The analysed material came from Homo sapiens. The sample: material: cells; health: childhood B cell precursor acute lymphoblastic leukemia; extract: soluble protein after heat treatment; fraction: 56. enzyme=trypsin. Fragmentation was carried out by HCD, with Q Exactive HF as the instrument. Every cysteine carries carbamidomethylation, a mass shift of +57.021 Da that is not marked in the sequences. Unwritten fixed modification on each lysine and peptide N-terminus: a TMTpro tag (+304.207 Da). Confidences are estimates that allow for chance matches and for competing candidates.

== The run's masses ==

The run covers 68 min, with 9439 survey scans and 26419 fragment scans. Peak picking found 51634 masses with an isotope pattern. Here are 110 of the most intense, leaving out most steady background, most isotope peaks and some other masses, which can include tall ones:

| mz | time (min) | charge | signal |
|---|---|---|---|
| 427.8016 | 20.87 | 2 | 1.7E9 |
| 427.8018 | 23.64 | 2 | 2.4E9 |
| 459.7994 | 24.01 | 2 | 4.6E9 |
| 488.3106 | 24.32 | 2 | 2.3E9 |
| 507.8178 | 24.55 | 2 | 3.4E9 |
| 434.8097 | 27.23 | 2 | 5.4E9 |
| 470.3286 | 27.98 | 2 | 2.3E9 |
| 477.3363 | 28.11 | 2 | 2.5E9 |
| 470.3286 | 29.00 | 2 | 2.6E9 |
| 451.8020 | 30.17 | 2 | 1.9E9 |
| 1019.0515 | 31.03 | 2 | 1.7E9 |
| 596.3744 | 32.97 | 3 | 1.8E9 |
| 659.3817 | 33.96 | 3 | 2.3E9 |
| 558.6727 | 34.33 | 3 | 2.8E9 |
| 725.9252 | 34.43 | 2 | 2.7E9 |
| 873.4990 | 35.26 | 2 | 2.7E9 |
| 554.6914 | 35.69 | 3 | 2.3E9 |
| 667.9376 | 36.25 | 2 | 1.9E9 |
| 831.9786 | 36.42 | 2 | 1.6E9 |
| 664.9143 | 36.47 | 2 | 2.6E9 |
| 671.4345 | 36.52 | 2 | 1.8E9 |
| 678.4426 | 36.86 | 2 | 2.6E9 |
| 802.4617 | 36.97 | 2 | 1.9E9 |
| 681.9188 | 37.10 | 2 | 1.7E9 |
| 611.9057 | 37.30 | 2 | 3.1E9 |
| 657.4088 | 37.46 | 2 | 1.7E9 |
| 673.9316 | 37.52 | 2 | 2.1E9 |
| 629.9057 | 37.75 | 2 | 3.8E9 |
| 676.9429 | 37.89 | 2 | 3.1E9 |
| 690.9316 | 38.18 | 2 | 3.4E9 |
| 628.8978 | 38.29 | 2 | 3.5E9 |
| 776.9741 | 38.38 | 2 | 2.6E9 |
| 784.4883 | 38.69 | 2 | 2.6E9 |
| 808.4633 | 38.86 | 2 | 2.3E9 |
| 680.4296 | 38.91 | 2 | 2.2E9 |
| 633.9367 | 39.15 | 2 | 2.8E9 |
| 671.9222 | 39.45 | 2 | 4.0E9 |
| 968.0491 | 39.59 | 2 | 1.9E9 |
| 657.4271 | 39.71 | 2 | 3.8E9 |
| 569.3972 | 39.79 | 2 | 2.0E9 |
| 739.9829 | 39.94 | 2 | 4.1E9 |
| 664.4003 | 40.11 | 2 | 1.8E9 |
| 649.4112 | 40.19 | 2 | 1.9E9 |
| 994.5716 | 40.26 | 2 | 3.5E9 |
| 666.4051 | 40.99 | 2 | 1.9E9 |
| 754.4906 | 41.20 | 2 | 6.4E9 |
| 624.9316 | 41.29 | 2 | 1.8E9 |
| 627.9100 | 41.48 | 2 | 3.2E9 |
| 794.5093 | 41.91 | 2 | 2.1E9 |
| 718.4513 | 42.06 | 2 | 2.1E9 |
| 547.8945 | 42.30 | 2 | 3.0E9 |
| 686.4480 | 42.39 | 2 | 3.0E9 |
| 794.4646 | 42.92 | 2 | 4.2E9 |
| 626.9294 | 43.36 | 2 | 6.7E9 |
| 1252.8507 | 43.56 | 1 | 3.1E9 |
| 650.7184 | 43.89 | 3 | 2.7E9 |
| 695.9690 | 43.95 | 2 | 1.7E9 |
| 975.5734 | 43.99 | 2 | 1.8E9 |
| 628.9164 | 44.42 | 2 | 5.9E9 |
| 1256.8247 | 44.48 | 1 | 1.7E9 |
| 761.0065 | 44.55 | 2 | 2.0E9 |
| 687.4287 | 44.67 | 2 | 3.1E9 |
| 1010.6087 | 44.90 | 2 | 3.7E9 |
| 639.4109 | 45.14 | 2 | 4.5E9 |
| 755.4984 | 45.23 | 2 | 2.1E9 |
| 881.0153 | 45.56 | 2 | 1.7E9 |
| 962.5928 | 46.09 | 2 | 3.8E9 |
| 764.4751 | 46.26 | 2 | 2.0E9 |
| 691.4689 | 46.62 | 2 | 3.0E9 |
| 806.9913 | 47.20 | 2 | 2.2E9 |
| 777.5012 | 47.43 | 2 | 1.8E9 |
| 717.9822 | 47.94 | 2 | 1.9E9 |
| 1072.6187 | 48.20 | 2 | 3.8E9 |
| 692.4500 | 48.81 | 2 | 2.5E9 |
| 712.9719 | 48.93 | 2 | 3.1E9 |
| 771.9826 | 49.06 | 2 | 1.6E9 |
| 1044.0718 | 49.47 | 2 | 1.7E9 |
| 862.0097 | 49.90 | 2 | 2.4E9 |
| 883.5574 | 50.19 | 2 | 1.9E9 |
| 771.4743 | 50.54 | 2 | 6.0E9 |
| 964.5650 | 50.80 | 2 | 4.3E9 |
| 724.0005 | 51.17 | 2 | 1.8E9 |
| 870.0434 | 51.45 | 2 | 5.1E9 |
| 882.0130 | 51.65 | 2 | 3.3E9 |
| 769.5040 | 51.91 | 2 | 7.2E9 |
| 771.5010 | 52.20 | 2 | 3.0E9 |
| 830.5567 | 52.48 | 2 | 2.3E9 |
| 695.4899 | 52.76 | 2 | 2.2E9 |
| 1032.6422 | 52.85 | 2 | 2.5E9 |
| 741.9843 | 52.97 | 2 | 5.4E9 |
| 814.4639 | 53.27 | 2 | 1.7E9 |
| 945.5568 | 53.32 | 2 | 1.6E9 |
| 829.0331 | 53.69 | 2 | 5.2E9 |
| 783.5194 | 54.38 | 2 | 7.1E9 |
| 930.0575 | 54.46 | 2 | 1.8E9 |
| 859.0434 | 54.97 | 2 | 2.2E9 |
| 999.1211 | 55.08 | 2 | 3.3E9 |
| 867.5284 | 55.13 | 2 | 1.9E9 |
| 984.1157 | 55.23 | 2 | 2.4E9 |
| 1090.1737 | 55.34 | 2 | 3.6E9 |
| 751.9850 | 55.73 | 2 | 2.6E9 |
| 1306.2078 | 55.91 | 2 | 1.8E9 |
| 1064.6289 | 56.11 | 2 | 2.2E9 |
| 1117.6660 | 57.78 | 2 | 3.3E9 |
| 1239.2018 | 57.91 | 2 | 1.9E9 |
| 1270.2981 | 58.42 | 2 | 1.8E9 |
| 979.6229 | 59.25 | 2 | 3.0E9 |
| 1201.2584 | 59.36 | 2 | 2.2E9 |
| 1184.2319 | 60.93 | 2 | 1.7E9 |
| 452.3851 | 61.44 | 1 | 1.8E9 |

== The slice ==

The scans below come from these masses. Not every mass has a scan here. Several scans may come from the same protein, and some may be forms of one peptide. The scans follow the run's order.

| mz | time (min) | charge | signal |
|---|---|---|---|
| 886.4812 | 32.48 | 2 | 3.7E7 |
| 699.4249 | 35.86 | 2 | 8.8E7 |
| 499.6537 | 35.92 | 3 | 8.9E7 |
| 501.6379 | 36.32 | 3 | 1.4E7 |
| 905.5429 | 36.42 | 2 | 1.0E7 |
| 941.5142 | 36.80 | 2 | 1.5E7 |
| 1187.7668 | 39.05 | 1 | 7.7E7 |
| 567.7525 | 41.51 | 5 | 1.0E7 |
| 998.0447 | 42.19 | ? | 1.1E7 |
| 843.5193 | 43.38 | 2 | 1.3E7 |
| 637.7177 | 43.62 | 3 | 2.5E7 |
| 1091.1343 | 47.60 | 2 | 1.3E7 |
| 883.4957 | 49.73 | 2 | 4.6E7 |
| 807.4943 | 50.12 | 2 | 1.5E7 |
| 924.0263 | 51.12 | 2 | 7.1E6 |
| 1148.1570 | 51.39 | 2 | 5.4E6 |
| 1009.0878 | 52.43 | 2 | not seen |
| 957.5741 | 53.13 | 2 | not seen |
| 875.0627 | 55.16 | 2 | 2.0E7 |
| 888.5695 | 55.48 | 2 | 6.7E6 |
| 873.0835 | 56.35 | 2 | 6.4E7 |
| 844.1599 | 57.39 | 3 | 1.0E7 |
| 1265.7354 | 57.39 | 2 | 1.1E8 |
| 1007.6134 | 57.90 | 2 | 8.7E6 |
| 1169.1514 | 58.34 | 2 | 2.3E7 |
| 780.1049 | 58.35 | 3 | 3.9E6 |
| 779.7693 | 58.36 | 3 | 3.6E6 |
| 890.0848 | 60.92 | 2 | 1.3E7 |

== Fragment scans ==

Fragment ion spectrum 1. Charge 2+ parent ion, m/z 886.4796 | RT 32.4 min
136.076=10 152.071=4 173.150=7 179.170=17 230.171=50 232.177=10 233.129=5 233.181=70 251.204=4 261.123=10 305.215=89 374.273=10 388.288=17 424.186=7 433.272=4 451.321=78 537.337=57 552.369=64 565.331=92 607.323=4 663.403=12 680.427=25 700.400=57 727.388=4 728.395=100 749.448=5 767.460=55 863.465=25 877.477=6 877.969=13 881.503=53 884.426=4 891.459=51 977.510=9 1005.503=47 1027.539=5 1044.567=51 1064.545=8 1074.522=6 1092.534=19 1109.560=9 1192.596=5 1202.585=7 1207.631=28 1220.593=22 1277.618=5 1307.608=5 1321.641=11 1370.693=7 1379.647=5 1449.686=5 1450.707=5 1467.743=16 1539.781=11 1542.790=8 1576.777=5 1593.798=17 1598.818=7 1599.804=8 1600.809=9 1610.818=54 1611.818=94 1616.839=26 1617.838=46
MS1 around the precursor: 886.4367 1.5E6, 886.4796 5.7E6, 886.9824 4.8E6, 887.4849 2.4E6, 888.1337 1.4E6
Proposed peptides: no confident match

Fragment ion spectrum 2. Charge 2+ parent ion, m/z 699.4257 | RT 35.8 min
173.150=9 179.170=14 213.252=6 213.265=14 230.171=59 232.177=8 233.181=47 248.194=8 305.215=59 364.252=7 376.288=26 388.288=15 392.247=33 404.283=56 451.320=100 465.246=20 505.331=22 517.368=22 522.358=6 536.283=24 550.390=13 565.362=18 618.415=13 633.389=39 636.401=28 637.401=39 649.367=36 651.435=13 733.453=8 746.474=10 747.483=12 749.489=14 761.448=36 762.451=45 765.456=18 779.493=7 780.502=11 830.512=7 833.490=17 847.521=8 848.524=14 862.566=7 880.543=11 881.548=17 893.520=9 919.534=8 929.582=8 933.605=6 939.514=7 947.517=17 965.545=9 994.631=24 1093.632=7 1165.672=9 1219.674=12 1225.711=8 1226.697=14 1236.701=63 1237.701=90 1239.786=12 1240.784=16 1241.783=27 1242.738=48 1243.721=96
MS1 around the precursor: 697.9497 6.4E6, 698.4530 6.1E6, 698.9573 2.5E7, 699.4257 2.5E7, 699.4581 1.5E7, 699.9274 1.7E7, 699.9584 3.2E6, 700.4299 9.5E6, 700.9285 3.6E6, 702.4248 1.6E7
Proposed peptides: {"CALLANK": "near certain, 99%"}
From: Leucine-rich PPR motif-containing protein, mitochondrial (LRPPRC, P42704)
Assignments:
m/z 451.320: y1
m/z 565.362: y2
m/z 636.401: y3
m/z 749.489: y4
m/z 862.566: y5
m/z 933.605: y6
m/z 465.246: b1
m/z 536.283: b2
m/z 649.367: b3
m/z 762.451: b4
m/z 833.490: b5
m/z 305.215: whole tag

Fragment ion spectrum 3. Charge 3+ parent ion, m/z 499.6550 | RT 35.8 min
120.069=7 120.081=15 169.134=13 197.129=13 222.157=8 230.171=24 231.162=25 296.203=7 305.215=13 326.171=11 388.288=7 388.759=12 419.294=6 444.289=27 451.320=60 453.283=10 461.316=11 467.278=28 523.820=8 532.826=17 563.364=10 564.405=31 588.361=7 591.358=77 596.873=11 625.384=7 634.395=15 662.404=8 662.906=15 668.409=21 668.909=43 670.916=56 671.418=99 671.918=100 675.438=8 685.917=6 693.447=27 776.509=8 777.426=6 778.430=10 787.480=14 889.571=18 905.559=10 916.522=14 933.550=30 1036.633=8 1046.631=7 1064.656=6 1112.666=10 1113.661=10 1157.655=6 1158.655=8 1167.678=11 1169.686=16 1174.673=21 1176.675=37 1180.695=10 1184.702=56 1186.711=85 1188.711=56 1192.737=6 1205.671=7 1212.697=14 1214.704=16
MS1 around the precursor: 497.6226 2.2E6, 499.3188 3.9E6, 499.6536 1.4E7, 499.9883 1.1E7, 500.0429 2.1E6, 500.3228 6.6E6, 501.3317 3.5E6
Proposed peptides: {"RFPVEIK": "near certain, 98%"}
From: Asparagine--tRNA ligase, cytoplasmic (NARS1, O43776)
Assignments:
m/z 451.320: y1
m/z 564.405: y2
m/z 693.447: y3
m/z 889.571: y5
m/z 1036.633: y6
m/z 461.316: b1
m/z 231.162: b1(2+)
m/z 933.550: b5
m/z 467.278: b5(2+)
m/z 1046.631: b6
m/z 523.820: b6(2+)
m/z 675.438: y3-H2O
m/z 591.358: b2-NH3
m/z 787.480: b4-NH3
m/z 916.522: b5-NH3
m/z 905.559: a5
m/z 326.171: int(PVE)
m/z 120.081: imm(F)
m/z 305.215: whole tag

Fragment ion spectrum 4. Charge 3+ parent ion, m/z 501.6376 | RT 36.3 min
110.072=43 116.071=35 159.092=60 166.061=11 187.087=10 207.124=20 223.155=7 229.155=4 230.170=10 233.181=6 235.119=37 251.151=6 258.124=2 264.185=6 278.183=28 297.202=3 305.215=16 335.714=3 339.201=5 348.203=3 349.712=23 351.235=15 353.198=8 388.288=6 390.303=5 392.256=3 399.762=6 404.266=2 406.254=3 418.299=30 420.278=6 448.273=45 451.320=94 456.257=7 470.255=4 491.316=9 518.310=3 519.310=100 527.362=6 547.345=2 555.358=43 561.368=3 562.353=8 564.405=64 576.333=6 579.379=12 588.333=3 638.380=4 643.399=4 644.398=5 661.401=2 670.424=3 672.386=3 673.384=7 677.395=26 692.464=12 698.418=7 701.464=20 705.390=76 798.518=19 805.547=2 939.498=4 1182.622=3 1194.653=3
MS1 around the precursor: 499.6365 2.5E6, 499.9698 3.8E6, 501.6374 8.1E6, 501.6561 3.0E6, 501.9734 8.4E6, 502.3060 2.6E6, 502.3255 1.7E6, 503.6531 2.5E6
Proposed peptides: {"E(me)AWPHIK": "very likely, 90%"}
From: 6-phosphogluconate dehydrogenase, decarboxylating (PGD, P52209)
Assignments:
m/z 451.320: y1
m/z 564.405: y2
m/z 701.464: y3
m/z 351.235: y3(2+)
m/z 798.518: y4
m/z 399.762: y4(2+)
m/z 448.273: b1
m/z 519.310: b2
m/z 705.390: b3
m/z 939.498: b5
m/z 470.255: b5(2+)
m/z 420.278: a1
m/z 491.316: a2
m/z 677.395: a3
m/z 207.124: int(PH-CO)
m/z 223.155: int(HI-CO)
m/z 235.119: int(PH)
m/z 251.151: int(HI)
m/z 258.124: int(AW)
m/z 348.203: int(PHI)
m/z 110.072: imm(H)
m/z 159.092: imm(W)
m/z 305.215: whole tag

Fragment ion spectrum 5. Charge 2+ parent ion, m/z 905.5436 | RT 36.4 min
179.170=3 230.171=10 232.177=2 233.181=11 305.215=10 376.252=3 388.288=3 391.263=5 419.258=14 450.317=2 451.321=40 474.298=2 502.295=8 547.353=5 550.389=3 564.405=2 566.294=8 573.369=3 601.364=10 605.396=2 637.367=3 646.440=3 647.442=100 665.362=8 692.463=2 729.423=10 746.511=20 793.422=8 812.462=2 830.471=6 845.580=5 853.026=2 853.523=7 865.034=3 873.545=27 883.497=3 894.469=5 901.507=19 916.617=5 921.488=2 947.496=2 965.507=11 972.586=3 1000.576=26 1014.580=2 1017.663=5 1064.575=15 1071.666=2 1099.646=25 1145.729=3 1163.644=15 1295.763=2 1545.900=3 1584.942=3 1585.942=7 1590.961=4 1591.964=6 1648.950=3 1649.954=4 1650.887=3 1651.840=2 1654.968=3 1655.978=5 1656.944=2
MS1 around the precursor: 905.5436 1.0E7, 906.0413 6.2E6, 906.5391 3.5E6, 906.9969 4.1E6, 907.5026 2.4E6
Proposed peptides: {"NM(ox)VQTAVVPVK": "near certain, 99%"}
From: Nuclear inhibitor of protein phosphatase 1 (PPP1R8, Q12972)
Assignments:
m/z 451.321: y1
m/z 550.389: y2
m/z 647.442: y3
m/z 746.511: y4
m/z 845.580: y5
m/z 916.617: y6
m/z 1017.663: y7
m/z 1145.729: y8
m/z 573.369: y8(2+)
m/z 419.258: b1
m/z 566.294: b2
m/z 665.362: b3
m/z 793.422: b4
m/z 894.469: b5
m/z 965.507: b6
m/z 1064.575: b7
m/z 1163.644: b8
m/z 502.295: b2-CH4SO
m/z 601.364: b3-CH4SO
m/z 729.423: b4-CH4SO
m/z 830.471: b5-CH4SO
m/z 901.507: b6-CH4SO
m/z 947.496: b6-H2O
m/z 1000.576: b7-CH4SO
m/z 1099.646: b8-CH4SO
m/z 1295.763: b10-CH4SO
m/z 391.263: a1
m/z 637.367: a3
m/z 873.545: prec-CH4SO(2+)
m/z 305.215: whole tag

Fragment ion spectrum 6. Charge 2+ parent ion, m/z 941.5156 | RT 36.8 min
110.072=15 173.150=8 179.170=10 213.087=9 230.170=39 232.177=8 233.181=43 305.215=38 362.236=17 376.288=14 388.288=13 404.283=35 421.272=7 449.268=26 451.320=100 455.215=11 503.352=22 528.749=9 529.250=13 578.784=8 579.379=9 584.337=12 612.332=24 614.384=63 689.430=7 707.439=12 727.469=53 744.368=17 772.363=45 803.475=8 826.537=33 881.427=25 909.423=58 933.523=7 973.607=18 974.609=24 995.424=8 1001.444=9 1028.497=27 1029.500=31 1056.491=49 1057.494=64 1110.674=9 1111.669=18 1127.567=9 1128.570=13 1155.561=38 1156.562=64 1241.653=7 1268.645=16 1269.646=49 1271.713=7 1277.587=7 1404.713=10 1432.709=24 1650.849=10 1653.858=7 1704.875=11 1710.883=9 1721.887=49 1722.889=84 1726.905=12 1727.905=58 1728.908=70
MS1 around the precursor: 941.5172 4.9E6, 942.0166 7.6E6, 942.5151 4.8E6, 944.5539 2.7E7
Proposed peptides: {"GSYCHFVLYK": "near certain, 99%"}
From: Pseudouridylate synthase 7 homolog (PUS7, Q96PZ0)
Assignments:
m/z 451.320: y1
m/z 614.384: y2
m/z 727.469: y3
m/z 826.537: y4
m/z 973.607: y5
m/z 1110.674: y6
m/z 362.236: b1
m/z 449.268: b2
m/z 612.332: b3
m/z 772.363: b4
m/z 909.423: b5
m/z 455.215: b5(2+)
m/z 1056.491: b6
m/z 528.749: b6(2+)
m/z 1155.561: b7
m/z 1268.645: b8
m/z 421.272: a2
m/z 584.337: a3
m/z 744.368: a4
m/z 881.427: a5
m/z 1028.497: a6
m/z 1127.567: a7
m/z 110.072: imm(H)
m/z 305.215: whole tag
m/z 1029.500: a6 13C
m/z 1057.494: b6 13C

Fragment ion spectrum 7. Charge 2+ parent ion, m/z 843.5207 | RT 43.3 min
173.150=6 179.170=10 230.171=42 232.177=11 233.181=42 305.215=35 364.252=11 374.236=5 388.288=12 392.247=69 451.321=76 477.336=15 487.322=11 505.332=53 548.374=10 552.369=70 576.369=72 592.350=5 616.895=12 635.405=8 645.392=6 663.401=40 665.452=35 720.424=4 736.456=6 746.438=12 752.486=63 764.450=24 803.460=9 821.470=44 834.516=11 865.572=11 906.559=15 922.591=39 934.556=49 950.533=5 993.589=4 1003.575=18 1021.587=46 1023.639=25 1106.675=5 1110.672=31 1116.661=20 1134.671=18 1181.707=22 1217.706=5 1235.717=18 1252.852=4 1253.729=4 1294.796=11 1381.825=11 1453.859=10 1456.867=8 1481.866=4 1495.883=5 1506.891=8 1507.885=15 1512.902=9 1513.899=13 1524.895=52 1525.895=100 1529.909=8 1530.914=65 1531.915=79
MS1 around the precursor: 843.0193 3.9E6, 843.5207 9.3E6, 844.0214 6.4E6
Proposed peptides: {"SLASTGLSLTK": "near certain, 99%"}
From: Phosphatidylinositol-binding clathrin assembly protein (PICALM, Q13492)
Assignments:
m/z 451.321: y1
m/z 552.369: y2
m/z 665.452: y3
m/z 752.486: y4
m/z 865.572: y5
m/z 922.591: y6
m/z 1023.639: y7
m/z 1110.672: y8
m/z 1181.707: y9
m/z 1294.796: y10
m/z 392.247: b1
m/z 505.332: b2
m/z 576.369: b3
m/z 663.401: b4
m/z 764.450: b5
m/z 821.470: b6
m/z 934.556: b7
m/z 1021.587: b8
m/z 1134.671: b9
m/z 1235.717: b10
m/z 487.322: b2-H2O
m/z 645.392: b4-H2O
m/z 746.438: b5-H2O
m/z 803.460: b6-H2O
m/z 1003.575: b8-H2O
m/z 1116.661: b9-H2O
m/z 1217.706: b10-H2O
m/z 364.252: a1
m/z 477.336: a2
m/z 548.374: a3
m/z 635.405: a4
m/z 736.456: a5
m/z 906.559: a7
m/z 993.589: a8
m/z 1106.675: a9
m/z 834.516: prec-H2O(2+)
m/z 305.215: whole tag

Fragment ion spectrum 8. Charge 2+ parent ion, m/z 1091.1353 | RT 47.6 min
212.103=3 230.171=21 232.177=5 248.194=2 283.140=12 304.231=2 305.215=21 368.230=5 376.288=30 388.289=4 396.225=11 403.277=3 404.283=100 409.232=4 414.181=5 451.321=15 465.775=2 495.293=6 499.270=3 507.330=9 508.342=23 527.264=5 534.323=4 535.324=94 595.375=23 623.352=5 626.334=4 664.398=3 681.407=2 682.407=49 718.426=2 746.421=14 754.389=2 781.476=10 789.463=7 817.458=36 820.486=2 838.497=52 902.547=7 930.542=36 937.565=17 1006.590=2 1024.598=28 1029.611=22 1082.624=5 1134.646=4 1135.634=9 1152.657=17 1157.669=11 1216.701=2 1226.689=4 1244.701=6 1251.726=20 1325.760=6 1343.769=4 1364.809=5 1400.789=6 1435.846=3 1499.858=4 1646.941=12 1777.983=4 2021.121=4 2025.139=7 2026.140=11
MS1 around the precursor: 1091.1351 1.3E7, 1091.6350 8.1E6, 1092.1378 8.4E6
Proposed peptides: {"VMPNAIVQSVGVSSGK": "near certain, 99%"}
From: Apoptosis-inducing factor 1, mitochondrial (AIFM1, O95831)
Assignments:
m/z 451.321: y1
m/z 508.342: y2
m/z 595.375: y3
m/z 682.407: y4
m/z 781.476: y5
m/z 838.497: y6
m/z 937.565: y7
m/z 1024.598: y8
m/z 1152.657: y9
m/z 1251.726: y10
m/z 1364.809: y11
m/z 1435.846: y12
m/z 718.426: y12(2+)
m/z 1646.941: y14
m/z 1777.983: y15
m/z 404.283: b1
m/z 535.324: b2
m/z 746.421: b4
m/z 817.458: b5
m/z 930.542: b6
m/z 1029.611: b7
m/z 1157.669: b8
m/z 1244.701: b9
m/z 1343.769: b10
m/z 1400.789: b11
m/z 1499.858: b12
m/z 664.398: y4-H2O
m/z 820.486: y6-H2O
m/z 1006.590: y8-H2O
m/z 1134.646: y9-H2O
m/z 1135.634: y9-NH3
m/z 1226.689: b9-H2O
m/z 1325.760: b10-H2O
m/z 376.288: a1
m/z 507.330: a2
m/z 789.463: a5
m/z 902.547: a6
m/z 1216.701: a9
m/z 1082.624: prec-NH3(2+)
m/z 212.103: int(PN)
m/z 283.140: int(PNA)
m/z 396.225: int(PNAI)
m/z 414.181: int(MPNA)
m/z 495.293: int(PNAIV)
m/z 623.352: int(PNAIVQ)
m/z 305.215: whole tag

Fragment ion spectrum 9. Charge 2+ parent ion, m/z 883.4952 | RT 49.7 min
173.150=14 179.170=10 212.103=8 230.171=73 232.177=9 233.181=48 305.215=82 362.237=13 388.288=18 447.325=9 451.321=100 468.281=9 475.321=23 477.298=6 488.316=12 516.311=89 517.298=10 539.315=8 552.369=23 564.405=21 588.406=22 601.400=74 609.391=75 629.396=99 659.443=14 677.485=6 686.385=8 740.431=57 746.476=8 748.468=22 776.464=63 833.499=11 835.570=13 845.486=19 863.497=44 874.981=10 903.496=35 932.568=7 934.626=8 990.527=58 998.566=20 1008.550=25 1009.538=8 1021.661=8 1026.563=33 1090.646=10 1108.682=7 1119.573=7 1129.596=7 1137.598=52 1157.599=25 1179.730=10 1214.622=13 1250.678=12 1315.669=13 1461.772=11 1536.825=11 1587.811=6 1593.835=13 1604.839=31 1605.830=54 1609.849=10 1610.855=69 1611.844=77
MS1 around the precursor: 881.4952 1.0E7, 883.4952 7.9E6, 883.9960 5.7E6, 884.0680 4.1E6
Proposed peptides: {"PNIFSYMGTK": "near certain, 99%"}
From: Pseudouridylate synthase 7 homolog (PUS7, Q96PZ0)
Assignments:
m/z 451.321: y1
m/z 552.369: y2
m/z 609.391: y3
m/z 740.431: y4
m/z 903.496: y5
m/z 990.527: y6
m/z 1137.598: y7
m/z 1250.678: y8
m/z 516.311: b2
m/z 629.396: b3
m/z 776.464: b4
m/z 863.497: b5
m/z 1026.563: b6
m/z 1157.599: b7
m/z 1214.622: b8
m/z 1315.669: b9
m/z 845.486: b5-H2O
m/z 1008.550: b6-H2O
m/z 1009.538: b6-NH3
m/z 488.316: a2
m/z 601.400: a3
m/z 748.468: a4
m/z 998.566: a6
m/z 874.981: prec-NH3(2+)
m/z 305.215: whole tag

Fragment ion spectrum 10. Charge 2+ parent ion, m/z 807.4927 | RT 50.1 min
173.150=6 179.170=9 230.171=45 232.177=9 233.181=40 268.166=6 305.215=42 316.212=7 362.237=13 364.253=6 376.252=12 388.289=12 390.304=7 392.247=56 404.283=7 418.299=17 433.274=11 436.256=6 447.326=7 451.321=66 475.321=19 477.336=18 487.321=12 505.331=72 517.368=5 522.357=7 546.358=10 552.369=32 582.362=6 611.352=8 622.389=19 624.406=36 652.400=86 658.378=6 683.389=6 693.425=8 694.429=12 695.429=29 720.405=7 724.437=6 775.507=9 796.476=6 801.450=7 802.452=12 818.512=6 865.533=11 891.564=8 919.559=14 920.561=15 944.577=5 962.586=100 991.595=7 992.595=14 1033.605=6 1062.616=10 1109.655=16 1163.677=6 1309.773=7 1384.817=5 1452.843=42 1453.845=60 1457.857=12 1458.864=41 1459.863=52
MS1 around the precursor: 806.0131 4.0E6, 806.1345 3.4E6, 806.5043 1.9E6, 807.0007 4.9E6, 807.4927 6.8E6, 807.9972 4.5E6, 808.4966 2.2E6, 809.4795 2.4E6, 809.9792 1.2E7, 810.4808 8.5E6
Proposed peptides: {"SLFPGLE(me)TK": "very likely, 90%"}
From: Pseudouridylate synthase 7 homolog (PUS7, Q96PZ0)
Assignments:
m/z 451.321: y1
m/z 552.369: y2
m/z 695.429: y3
m/z 865.533: y5
m/z 433.274: y5(2+)
m/z 962.586: y6
m/z 1109.655: y7
m/z 392.247: b1
m/z 505.331: b2
m/z 652.400: b3
m/z 919.559: b6
m/z 1062.616: b7
m/z 944.577: y6-H2O
m/z 487.321: b2-H2O
m/z 364.253: a1
m/z 477.336: a2
m/z 624.406: a3
m/z 891.564: a6
m/z 268.166: int(PGL)
m/z 305.215: whole tag
m/z 920.561: b6 13C

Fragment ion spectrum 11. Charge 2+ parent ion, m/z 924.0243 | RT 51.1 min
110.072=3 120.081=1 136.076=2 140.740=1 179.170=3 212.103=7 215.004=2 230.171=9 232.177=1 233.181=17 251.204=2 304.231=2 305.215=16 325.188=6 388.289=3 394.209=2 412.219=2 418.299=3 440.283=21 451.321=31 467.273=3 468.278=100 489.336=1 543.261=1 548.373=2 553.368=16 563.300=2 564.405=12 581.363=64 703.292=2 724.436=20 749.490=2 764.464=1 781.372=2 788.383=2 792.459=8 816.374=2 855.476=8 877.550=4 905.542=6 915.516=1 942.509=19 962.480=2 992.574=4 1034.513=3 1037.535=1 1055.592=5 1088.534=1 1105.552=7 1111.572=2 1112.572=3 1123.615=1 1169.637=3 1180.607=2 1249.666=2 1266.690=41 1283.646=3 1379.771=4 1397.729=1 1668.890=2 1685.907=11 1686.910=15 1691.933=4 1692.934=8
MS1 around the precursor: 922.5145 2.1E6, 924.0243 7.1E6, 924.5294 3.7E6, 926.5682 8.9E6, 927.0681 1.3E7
Proposed peptides: {"YIPNISMCLK": "near certain, 99%"}
From: Condensin-2 complex subunit D3 (NCAPD3, P42695)
Assignments:
m/z 451.321: y1
m/z 564.405: y2
m/z 724.436: y3
m/z 855.476: y4
m/z 942.509: y5
m/z 1055.592: y6
m/z 1169.637: y7
m/z 1266.690: y8
m/z 1379.771: y9
m/z 468.278: b1
m/z 581.363: b2
m/z 792.459: b4
m/z 905.542: b5
m/z 992.574: b6
m/z 1123.615: b7
m/z 1283.646: b8
m/z 1249.666: y8-NH3
m/z 440.283: a1
m/z 553.368: a2
m/z 764.464: a4
m/z 877.550: a5
m/z 915.516: prec-NH3(2+)
m/z 212.103: int(PN)
m/z 325.188: int(IPN)
m/z 412.219: int(PNIS)
m/z 543.261: int(PNISM)
m/z 703.292: int(PNISMC)
m/z 136.076: imm(Y)
m/z 305.215: whole tag

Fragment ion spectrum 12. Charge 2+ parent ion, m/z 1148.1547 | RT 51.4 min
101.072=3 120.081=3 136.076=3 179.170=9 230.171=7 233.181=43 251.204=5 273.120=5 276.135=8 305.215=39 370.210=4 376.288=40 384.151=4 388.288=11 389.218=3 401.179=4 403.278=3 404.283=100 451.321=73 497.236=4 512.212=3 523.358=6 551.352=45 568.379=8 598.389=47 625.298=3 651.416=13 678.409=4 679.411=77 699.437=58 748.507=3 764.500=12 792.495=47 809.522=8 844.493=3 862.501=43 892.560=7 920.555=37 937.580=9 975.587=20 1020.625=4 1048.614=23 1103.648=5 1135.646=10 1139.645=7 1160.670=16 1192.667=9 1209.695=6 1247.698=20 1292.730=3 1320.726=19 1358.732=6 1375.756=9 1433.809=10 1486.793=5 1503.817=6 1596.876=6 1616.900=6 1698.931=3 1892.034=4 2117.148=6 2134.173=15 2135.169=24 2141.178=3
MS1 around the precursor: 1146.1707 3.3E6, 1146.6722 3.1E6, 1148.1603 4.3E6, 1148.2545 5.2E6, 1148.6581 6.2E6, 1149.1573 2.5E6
Proposed peptides: {"VFQLQQSGQLYTFK": "near certain, 99%"}
From: FYVE, RhoGEF and PH domain-containing protein 2 (FGD2, Q7Z6J4)
Assignments:
m/z 451.321: y1
m/z 598.389: y2
m/z 699.437: y3
m/z 862.501: y4
m/z 975.587: y5
m/z 1103.648: y6
m/z 1160.670: y7
m/z 1247.698: y8
m/z 1375.756: y9
m/z 1503.817: y10
m/z 1616.900: y11
m/z 1892.034: y13
m/z 404.283: b1
m/z 551.352: b2
m/z 679.411: b3
m/z 792.495: b4
m/z 920.555: b5
m/z 1048.614: b6
m/z 1135.646: b7
m/z 1192.667: b8
m/z 1320.726: b9
m/z 1433.809: b10
m/z 1596.876: b11
m/z 844.493: y4-H2O
m/z 1358.732: y9-NH3
m/z 1486.793: y10-NH3
m/z 376.288: a1
m/z 523.358: a2
m/z 651.416: a3
m/z 764.500: a4
m/z 892.560: a5
m/z 1020.625: a6
m/z 1292.730: a9
m/z 1139.645: prec-NH3(2+)
m/z 273.120: int(QSG)
m/z 276.135: int(FQ)
m/z 370.210: int(QLQ)
m/z 389.218: int(FQL)
m/z 401.179: int(QQSG)
m/z 101.072: imm(Q)
m/z 120.081: imm(F)
m/z 136.076: imm(Y)
m/z 305.215: whole tag

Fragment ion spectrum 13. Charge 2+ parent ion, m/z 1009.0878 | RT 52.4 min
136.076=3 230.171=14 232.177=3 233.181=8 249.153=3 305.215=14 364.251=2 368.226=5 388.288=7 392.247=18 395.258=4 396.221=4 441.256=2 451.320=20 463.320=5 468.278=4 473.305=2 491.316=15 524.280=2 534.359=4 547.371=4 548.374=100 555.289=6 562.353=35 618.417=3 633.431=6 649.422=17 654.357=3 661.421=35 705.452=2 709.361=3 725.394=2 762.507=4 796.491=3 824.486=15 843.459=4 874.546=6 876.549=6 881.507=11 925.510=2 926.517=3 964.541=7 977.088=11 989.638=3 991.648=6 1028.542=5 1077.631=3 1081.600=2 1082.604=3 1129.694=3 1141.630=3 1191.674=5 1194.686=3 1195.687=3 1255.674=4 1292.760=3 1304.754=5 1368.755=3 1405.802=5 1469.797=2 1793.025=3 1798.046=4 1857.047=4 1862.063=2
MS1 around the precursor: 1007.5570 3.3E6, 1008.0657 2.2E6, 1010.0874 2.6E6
Proposed peptides: {"SVAVYGM(ox)LNLTPK": "near certain, 99%"}
From: Asparagine--tRNA ligase, cytoplasmic (NARS1, O43776)
Assignments:
m/z 451.320: y1
m/z 548.374: y2
m/z 649.422: y3
m/z 762.507: y4
m/z 876.549: y5
m/z 989.638: y6
m/z 392.247: b1
m/z 491.316: b2
m/z 562.353: b3
m/z 661.421: b4
m/z 824.486: b5
m/z 881.507: b6
m/z 1028.542: b7
m/z 1141.630: b8
m/z 1255.674: b9
m/z 1368.755: b10
m/z 1469.797: b11
m/z 1129.694: y8-CH4SO
m/z 1292.760: y9-CH4SO
m/z 473.305: b2-H2O
m/z 964.541: b7-CH4SO
m/z 1077.631: b8-CH4SO
m/z 1191.674: b9-CH4SO
m/z 1304.754: b10-CH4SO
m/z 1405.802: b11-CH4SO
m/z 364.251: a1
m/z 463.320: a2
m/z 534.359: a3
m/z 796.491: a5
m/z 977.088: prec-CH4SO(2+)
m/z 136.076: imm(Y)
m/z 305.215: whole tag

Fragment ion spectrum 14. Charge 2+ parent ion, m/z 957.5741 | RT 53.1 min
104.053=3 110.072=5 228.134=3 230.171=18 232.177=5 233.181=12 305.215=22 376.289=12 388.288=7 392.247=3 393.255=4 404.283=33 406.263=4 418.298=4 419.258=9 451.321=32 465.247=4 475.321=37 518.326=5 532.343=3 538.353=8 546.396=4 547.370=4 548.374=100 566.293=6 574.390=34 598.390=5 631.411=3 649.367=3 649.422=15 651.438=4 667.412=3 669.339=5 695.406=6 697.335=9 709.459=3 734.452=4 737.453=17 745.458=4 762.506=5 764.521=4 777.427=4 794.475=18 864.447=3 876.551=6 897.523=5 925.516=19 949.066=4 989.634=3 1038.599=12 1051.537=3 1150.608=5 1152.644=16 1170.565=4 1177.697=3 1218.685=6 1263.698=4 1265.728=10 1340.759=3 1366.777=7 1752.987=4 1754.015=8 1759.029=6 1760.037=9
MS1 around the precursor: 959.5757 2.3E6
Compared with scan 13, this peptide measures about 103.03 Da lighter. The peaks in common include scan 13's y1, y2, y3, y4, y5 and y6. Moved by the same mass: that scan's b7 to 925.516 (b6 here), b8 to 1038.599 (b7 here), b9 to 1152.644 (b8 here), b10 to 1265.728 (b9 here), b11 to 1366.777 (b10 here).
Proposed peptides: {"VAVYGMLNLTPK": "near certain, 99%"}
From: Asparagine--tRNA ligase, cytoplasmic (NARS1, O43776)
Assignments:
m/z 451.321: y1
m/z 548.374: y2
m/z 649.422: y3
m/z 762.506: y4
m/z 876.551: y5
m/z 989.634: y6
m/z 1177.697: y8
m/z 1340.759: y9
m/z 404.283: b1
m/z 475.321: b2
m/z 574.390: b3
m/z 737.453: b4
m/z 794.475: b5
m/z 925.516: b6
m/z 1038.599: b7
m/z 1152.644: b8
m/z 1265.728: b9
m/z 1366.777: b10
m/z 631.411: y3-H2O
m/z 376.289: a1
m/z 546.396: a3
m/z 709.459: a4
m/z 897.523: a6
m/z 949.066: prec-NH3(2+)
m/z 228.134: int(LN)
m/z 104.053: imm(M)
m/z 305.215: whole tag

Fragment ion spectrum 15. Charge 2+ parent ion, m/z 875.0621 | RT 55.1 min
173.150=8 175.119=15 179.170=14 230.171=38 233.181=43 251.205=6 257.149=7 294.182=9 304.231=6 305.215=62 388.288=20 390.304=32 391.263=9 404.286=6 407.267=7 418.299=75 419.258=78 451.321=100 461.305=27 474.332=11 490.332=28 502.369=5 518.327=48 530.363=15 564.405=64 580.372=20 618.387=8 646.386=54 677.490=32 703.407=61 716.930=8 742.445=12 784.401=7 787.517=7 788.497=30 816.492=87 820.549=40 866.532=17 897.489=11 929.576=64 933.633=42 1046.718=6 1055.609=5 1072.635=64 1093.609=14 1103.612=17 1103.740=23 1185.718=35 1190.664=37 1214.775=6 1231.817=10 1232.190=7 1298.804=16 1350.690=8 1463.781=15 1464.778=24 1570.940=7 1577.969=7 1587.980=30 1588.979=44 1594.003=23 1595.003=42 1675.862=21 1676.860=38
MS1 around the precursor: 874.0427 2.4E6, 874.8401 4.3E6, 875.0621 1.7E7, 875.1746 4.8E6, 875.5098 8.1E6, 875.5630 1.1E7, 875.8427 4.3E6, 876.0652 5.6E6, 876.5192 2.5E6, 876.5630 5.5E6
Proposed peptides: {"NVQGIIE(me)ILK": "very likely, 90%"}
From: Leucine-rich PPR motif-containing protein, mitochondrial (LRPPRC, P42704)
Assignments:
m/z 451.321: y1
m/z 564.405: y2
m/z 677.490: y3
m/z 820.549: y4
m/z 933.633: y5
m/z 1046.718: y6
m/z 1103.740: y7
m/z 419.258: b1
m/z 518.327: b2
m/z 646.386: b3
m/z 703.407: b4
m/z 816.492: b5
m/z 929.576: b6
m/z 1072.635: b7
m/z 1185.718: b8
m/z 1298.804: b9
m/z 1214.775: y8-NH3
m/z 1055.609: b7-NH3
m/z 391.263: a1
m/z 490.332: a2
m/z 618.387: a3
m/z 788.497: a5
m/z 257.149: int(IE(me))
m/z 305.215: whole tag

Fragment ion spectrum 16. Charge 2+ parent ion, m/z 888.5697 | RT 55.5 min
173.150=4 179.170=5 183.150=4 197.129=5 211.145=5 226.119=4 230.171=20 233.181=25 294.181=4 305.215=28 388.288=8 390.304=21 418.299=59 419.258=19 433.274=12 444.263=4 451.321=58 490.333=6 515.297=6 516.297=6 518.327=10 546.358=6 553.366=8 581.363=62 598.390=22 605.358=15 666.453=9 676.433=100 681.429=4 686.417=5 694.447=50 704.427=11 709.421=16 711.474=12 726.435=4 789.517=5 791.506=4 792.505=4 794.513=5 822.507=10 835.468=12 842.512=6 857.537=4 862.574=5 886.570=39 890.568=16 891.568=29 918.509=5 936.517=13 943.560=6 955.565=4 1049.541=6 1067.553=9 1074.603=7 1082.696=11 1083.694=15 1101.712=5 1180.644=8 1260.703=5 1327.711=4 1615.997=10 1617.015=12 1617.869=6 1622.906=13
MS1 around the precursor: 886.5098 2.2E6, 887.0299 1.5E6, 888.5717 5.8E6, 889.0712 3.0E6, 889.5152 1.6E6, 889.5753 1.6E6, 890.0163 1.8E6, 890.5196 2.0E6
Proposed peptides: {"LYLPVPLPQK": "near certain, 99%"}
From: Ubiquitin carboxyl-terminal hydrolase 19 (USP19, O94966)
Assignments:
m/z 451.321: y1
m/z 676.433: y3
m/z 789.517: y4
m/z 886.570: y5
m/z 1082.696: y7
m/z 598.390: y8(2+)
m/z 418.299: b1
m/z 581.363: b2
m/z 694.447: b3
m/z 791.506: b4
m/z 890.568: b5
m/z 390.304: a1
m/z 553.366: a2
m/z 666.453: a3
m/z 862.574: a5
m/z 183.150: int(LP-CO)
m/z 197.129: int(PV)
m/z 211.145: int(LP)
m/z 226.119: int(PQ)
m/z 294.181: int(PVP)
m/z 305.215: whole tag
m/z 1083.694: y7 13C

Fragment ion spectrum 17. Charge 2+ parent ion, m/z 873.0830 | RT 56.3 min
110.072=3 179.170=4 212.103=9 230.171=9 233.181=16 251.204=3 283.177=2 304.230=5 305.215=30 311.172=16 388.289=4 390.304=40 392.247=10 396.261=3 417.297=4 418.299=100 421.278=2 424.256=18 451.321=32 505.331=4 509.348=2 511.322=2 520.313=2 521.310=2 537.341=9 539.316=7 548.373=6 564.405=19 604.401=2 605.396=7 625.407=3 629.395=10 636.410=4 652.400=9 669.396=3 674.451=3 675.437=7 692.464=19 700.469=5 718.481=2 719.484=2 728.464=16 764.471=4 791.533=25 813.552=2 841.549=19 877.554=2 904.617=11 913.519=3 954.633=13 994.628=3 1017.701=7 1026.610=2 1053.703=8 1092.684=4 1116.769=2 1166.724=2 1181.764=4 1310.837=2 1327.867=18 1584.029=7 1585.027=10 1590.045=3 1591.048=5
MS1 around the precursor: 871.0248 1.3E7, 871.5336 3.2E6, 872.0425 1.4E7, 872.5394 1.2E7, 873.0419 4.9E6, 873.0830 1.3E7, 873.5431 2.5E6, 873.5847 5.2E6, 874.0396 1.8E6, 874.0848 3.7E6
Proposed peptides: {"LPNVLIVQLK": "near certain, 99%"}
From: Ubiquitin carboxyl-terminal hydrolase 19 (USP19, O94966)
Assignments:
m/z 451.321: y1
m/z 564.405: y2
m/z 692.464: y3
m/z 791.533: y4
m/z 904.617: y5
m/z 1017.701: y6
m/z 1116.769: y7
m/z 1327.867: y9
m/z 418.299: b1
m/z 629.395: b3
m/z 728.464: b4
m/z 841.549: b5
m/z 954.633: b6
m/z 1053.703: b7
m/z 1181.764: b8
m/z 674.451: y3-H2O
m/z 675.437: y3-NH3
m/z 1310.837: y9-NH3
m/z 390.304: a1
m/z 700.469: a4
m/z 813.552: a5
m/z 212.103: int(PN)
m/z 311.172: int(PNV)
m/z 424.256: int(PNVL)
m/z 537.341: int(PNVLI)
m/z 636.410: int(PNVLIV)
m/z 305.215: whole tag

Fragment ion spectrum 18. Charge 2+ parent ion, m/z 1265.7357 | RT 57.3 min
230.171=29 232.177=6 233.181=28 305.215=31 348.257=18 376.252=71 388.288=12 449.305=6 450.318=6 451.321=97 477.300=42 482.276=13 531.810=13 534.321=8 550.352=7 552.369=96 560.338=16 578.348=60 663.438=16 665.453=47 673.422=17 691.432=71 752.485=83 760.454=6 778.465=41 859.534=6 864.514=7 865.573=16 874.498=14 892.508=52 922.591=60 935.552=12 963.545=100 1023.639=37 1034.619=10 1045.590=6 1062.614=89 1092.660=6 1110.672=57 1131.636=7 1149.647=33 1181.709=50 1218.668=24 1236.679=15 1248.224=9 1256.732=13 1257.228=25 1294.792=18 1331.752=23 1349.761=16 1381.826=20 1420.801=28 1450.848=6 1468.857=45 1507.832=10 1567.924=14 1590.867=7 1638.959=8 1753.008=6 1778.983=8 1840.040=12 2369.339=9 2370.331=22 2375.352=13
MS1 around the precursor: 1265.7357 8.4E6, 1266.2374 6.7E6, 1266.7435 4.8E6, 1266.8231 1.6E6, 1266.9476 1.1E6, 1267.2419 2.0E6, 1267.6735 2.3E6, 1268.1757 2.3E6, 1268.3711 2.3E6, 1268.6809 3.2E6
Against scan 7, this peptide measures about 844.43 Da heavier. Shared peaks include that scan's y3, y4, y5, y6, y7, y8, y9 and y10. Shifted by that mass: scan 7's b1 to 1236.679 (b10 here), b2 to 1349.761 (b11 here), b3 to 1420.801 (b12 here), b4 to 1507.832 (b13 here), b7 to 1778.983 (b16 here).
Proposed peptides: {"ATTLSNAVSSLASTGLSLTK": "near certain, 99%"}
From: Phosphatidylinositol-binding clathrin assembly protein (PICALM, Q13492)
Assignments:
m/z 451.321: y1
m/z 552.369: y2
m/z 665.453: y3
m/z 752.485: y4
m/z 865.573: y5
m/z 922.591: y6
m/z 1023.639: y7
m/z 1110.672: y8
m/z 1181.709: y9
m/z 1294.792: y10
m/z 1381.826: y11
m/z 1468.857: y12
m/z 1567.924: y13
m/z 1638.959: y14
m/z 1753.008: y15
m/z 1840.040: y16
m/z 376.252: b1
m/z 477.300: b2
m/z 578.348: b3
m/z 691.432: b4
m/z 778.465: b5
m/z 892.508: b6
m/z 963.545: b7
m/z 1062.614: b8
m/z 1149.647: b9
m/z 1236.679: b10
m/z 1349.761: b11
m/z 1420.801: b12
m/z 1507.832: b13
m/z 1778.983: b16
m/z 1092.660: y8-H2O
m/z 1450.848: y12-H2O
m/z 560.338: b3-H2O
m/z 673.422: b4-H2O
m/z 760.454: b5-H2O
m/z 874.498: b6-H2O
m/z 1045.590: b8-NH3
m/z 1131.636: b9-H2O
m/z 1218.668: b10-H2O
m/z 1331.752: b11-H2O
m/z 1590.867: b14-H2O
m/z 348.257: a1
m/z 449.305: a2
m/z 550.352: a3
m/z 663.438: a4
m/z 864.514: a6
m/z 935.552: a7
m/z 1034.619: a8
m/z 1256.732: prec-H2O(2+)
m/z 1257.228: prec-NH3(2+)
m/z 305.215: whole tag

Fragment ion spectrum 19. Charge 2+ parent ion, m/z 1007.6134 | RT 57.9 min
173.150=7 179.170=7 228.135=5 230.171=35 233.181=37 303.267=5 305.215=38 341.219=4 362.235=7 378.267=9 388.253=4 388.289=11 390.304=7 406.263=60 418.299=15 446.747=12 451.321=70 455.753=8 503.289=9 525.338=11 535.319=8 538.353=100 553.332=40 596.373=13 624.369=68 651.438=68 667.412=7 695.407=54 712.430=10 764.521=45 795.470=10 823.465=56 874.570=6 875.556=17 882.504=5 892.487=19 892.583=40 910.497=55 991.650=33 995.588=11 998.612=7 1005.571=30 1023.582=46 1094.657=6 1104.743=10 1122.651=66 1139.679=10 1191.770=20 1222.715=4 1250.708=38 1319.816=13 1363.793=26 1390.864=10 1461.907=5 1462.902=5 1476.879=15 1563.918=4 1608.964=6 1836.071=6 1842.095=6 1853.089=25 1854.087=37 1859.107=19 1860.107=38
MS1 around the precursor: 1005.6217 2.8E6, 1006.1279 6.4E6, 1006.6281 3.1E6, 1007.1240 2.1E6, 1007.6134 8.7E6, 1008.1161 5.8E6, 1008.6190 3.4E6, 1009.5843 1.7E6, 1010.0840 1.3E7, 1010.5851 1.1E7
Proposed peptides: {"TFAAQSLVQLLSK": "near certain, 99%"}
From: Condensin-2 complex subunit D3 (NCAPD3, P42695)
Assignments:
m/z 451.321: y1
m/z 538.353: y2
m/z 651.438: y3
m/z 764.521: y4
m/z 892.583: y5
m/z 991.650: y6
m/z 1104.743: y7
m/z 1191.770: y8
m/z 1319.816: y9
m/z 1390.864: y10
m/z 1461.907: y11
m/z 1608.964: y12
m/z 406.263: b1
m/z 553.332: b2
m/z 624.369: b3
m/z 695.407: b4
m/z 823.465: b5
m/z 910.497: b6
m/z 1023.582: b7
m/z 1122.651: b8
m/z 1250.708: b9
m/z 1363.793: b10
m/z 1476.879: b11
m/z 1563.918: b12
m/z 874.570: y5-H2O
m/z 875.556: y5-NH3
m/z 535.319: b2-H2O
m/z 892.487: b6-H2O
m/z 1005.571: b7-H2O
m/z 378.267: a1
m/z 525.338: a2
m/z 596.373: a3
m/z 667.412: a4
m/z 795.470: a5
m/z 882.504: a6
m/z 995.588: a7
m/z 1094.657: a8
m/z 1222.715: a9
m/z 998.612: prec-H2O(2+)
m/z 228.135: int(VQ)
m/z 341.219: int(LVQ)
m/z 305.215: whole tag
m/z 1462.902: y11 13C

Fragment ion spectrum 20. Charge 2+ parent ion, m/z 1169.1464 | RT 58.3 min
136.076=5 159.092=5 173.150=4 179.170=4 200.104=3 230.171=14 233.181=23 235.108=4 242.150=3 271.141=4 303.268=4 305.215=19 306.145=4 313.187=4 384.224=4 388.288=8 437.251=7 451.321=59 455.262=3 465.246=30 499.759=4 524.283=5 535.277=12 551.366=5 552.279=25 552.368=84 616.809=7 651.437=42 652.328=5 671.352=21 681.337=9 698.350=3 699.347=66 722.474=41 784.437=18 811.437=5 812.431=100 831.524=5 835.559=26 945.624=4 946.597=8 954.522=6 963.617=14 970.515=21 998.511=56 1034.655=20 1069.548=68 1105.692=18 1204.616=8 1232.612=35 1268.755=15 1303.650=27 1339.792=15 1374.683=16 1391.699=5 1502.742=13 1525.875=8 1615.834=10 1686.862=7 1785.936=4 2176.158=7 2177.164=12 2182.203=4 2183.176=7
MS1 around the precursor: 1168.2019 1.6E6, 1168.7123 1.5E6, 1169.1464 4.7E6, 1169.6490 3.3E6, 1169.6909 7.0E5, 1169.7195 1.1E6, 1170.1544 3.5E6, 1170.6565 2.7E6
Proposed peptides: {"CSFLWAYAAQLAVTK": "very likely, 90%"}
From: Putative E3 ubiquitin-protein ligase UBR7 (UBR7, Q8N806)
Assignments:
m/z 451.321: y1
m/z 552.368: y2
m/z 651.437: y3
m/z 722.474: y4
m/z 835.559: y5
m/z 963.617: y6
m/z 1034.655: y7
m/z 1105.692: y8
m/z 1268.755: y9
m/z 1339.792: y10
m/z 1525.875: y11
m/z 465.246: b1
m/z 552.279: b2
m/z 699.347: b3
m/z 812.431: b4
m/z 998.511: b5
m/z 1069.548: b6
m/z 1232.612: b7
m/z 1303.650: b8
m/z 1374.683: b9
m/z 1502.742: b10
m/z 1615.834: b11
m/z 1686.862: b12
m/z 1785.936: b13
m/z 946.597: y6-NH3
m/z 681.337: b3-H2O
m/z 437.251: a1
m/z 524.283: a2
m/z 671.352: a3
m/z 784.437: a4
m/z 970.515: a5
m/z 1204.616: a7
m/z 200.104: int(AQ)
m/z 235.108: int(SF)
m/z 242.150: int(QL)
m/z 271.141: int(AAQ)
m/z 306.145: int(AYA)
m/z 313.187: int(AQL)
m/z 384.224: int(AAQL)
m/z 136.076: imm(Y)
m/z 159.092: imm(W)
m/z 305.215: whole tag

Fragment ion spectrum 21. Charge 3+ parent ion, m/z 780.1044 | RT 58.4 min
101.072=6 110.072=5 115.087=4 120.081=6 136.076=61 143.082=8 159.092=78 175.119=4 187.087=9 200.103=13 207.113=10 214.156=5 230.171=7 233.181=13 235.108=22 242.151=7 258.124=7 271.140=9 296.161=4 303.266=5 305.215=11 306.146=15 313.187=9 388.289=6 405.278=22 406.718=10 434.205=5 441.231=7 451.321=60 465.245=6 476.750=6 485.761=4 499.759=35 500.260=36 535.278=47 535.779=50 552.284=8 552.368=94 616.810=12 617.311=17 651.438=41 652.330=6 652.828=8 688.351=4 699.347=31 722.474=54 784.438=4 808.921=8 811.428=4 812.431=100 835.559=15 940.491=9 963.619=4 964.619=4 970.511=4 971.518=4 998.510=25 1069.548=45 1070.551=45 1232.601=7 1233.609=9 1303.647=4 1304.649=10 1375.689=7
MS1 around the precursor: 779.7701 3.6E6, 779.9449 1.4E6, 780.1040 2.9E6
Proposed peptides: {"CSFLWAYAAQLAVTK as its M+1 isotope": "near certain, 99%"}
From: Putative E3 ubiquitin-protein ligase UBR7 (UBR7, Q8N806)
Assignments:
m/z 451.321: y1
m/z 552.368: y2
m/z 651.438: y3
m/z 722.474: y4
m/z 835.559: y5
m/z 963.619: y6
m/z 465.245: b1
m/z 552.284: b2
m/z 699.347: b3
m/z 812.431: b4
m/z 998.510: b5
m/z 1069.548: b6
m/z 1232.601: b7
m/z 1303.647: b8
m/z 784.438: a4
m/z 970.511: a5
m/z 115.087: int(AA-CO)
m/z 143.082: int(AA)
m/z 200.103: int(AQ)
m/z 207.113: int(SF-CO)
m/z 214.156: int(QL-CO)
m/z 235.108: int(SF)
m/z 242.151: int(QL)
m/z 258.124: int(WA)
m/z 271.140: int(AAQ)
m/z 306.146: int(AYA)
m/z 313.187: int(AQL)
m/z 434.205: int(YAAQ)
m/z 101.072: imm(Q)
m/z 120.081: imm(F)
m/z 136.076: imm(Y)
m/z 159.092: imm(W)
m/z 305.215: whole tag
m/z 964.619: y6 13C
m/z 971.518: a5 13C
m/z 1070.551: b6 13C
m/z 1233.609: b7 13C
m/z 1304.649: b8 13C

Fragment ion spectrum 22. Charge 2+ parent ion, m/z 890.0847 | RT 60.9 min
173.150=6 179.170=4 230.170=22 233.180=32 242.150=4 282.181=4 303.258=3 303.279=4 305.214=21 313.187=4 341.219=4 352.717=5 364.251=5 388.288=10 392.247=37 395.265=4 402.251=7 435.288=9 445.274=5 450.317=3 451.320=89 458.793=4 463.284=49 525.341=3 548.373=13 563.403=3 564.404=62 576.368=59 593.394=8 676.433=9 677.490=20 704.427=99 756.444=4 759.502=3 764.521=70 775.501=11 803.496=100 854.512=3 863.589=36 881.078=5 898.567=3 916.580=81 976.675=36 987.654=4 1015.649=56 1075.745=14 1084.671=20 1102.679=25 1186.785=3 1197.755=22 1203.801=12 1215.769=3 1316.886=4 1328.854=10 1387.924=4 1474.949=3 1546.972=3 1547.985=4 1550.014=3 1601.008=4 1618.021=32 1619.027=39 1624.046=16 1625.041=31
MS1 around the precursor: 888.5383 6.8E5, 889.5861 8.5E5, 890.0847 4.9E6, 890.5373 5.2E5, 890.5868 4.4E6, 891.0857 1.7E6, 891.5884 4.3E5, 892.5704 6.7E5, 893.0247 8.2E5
Proposed peptides: {"SALQVLVSILK": "near certain, 99%"}
From: Condensin-2 complex subunit D3 (NCAPD3, P42695)
Assignments:
m/z 451.320: y1
m/z 564.404: y2
m/z 677.490: y3
m/z 764.521: y4
m/z 863.589: y5
m/z 976.675: y6
m/z 1075.745: y7
m/z 1203.801: y8
m/z 1316.886: y9
m/z 1387.924: y10
m/z 392.247: b1
m/z 463.284: b2
m/z 576.368: b3
m/z 704.427: b4
m/z 803.496: b5
m/z 916.580: b6
m/z 1015.649: b7
m/z 1102.679: b8
m/z 1215.769: b9
m/z 1328.854: b10
m/z 1186.785: y8-NH3
m/z 593.394: y8-H2O(2+)
m/z 445.274: b2-H2O
m/z 898.567: b6-H2O
m/z 1084.671: b8-H2O
m/z 1197.755: b9-H2O
m/z 364.251: a1
m/z 435.288: a2
m/z 548.373: a3
m/z 676.433: a4
m/z 775.501: a5
m/z 987.654: a7
m/z 881.078: prec-H2O(2+)
m/z 242.150: int(LQ)
m/z 313.187: int(ALQ)
m/z 341.219: int(LQV)
m/z 305.214: whole tag

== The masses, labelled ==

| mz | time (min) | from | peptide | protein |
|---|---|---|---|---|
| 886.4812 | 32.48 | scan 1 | unknown | - |
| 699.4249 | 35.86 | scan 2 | CALLANK | LRPPRC |
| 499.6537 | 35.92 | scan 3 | RFPVEIK | NARS1 |
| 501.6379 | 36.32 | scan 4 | E(me)AWPHIK | PGD |
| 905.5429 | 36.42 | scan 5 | NM(ox)VQTAVVPVK | PPP1R8 |
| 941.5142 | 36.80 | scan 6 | GSYCHFVLYK | PUS7 |
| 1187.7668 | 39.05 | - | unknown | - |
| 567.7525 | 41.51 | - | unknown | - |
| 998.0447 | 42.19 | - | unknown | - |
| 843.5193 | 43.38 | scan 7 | SLASTGLSLTK | PICALM |
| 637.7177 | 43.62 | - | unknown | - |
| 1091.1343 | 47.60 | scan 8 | VMPNAIVQSVGVSSGK | AIFM1 |
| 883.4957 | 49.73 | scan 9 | PNIFSYMGTK | PUS7 |
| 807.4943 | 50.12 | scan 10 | SLFPGLE(me)TK | PUS7 |
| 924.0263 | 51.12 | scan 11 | YIPNISMCLK | NCAPD3 |
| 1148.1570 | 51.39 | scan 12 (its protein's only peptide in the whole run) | VFQLQQSGQLYTFK | FGD2 (rests on one peptide) |
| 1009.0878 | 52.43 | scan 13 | SVAVYGM(ox)LNLTPK | NARS1 |
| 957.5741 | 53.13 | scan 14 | VAVYGMLNLTPK | NARS1 |
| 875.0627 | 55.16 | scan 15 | NVQGIIE(me)ILK | LRPPRC |
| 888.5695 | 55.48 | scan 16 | LYLPVPLPQK | USP19 |
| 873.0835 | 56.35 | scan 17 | LPNVLIVQLK | USP19 |
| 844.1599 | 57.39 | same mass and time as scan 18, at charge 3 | ATTLSNAVSSLASTGLSLTK | PICALM |
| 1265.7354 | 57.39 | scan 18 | ATTLSNAVSSLASTGLSLTK | PICALM |
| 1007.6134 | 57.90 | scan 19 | TFAAQSLVQLLSK | NCAPD3 |
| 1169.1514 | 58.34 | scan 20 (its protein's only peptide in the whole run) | CSFLWAYAAQLAVTK | UBR7 (rests on one peptide) |
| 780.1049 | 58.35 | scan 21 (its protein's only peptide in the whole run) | CSFLWAYAAQLAVTK as its M+1 isotope | UBR7 (rests on one peptide) |
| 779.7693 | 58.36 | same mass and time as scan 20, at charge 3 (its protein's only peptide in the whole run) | CSFLWAYAAQLAVTK | UBR7 (rests on one peptide) |
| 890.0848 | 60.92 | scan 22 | SALQVLVSILK | NCAPD3 |

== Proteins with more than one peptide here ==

- Scans 2 and 15: 2 peptides of Leucine-rich PPR motif-containing protein, mitochondrial (LRPPRC, P42704). These scans cover residues 413-419 and 454-463 of its 1394 residues.
- Scans 3, 13 and 14: 3 peptides of Asparagine--tRNA ligase, cytoplasmic (NARS1, O43776). These scans cover residues 178-190 and 439-445 of its 548 residues.
- Scans 6, 9 and 10: 3 peptides of Pseudouridylate synthase 7 homolog (PUS7, Q96PZ0). These scans cover residues 213-221, 255-264 and 284-293 of its 661 residues.
- Scans 7 and 18: 2 peptides of Phosphatidylinositol-binding clathrin assembly protein (PICALM, Q13492). These scans cover residues 299-318 of its 652 residues.
- Scans 11, 19 and 22: 3 peptides of Condensin-2 complex subunit D3 (NCAPD3, P42695). These scans cover residues 372-384, 560-570 and 979-988 of its 1498 residues.
- Scans 16 and 17: 2 peptides of Ubiquitin carboxyl-terminal hydrolase 19 (USP19, O94966). These scans cover residues 670-679 and 1099-1108 of its 1318 residues.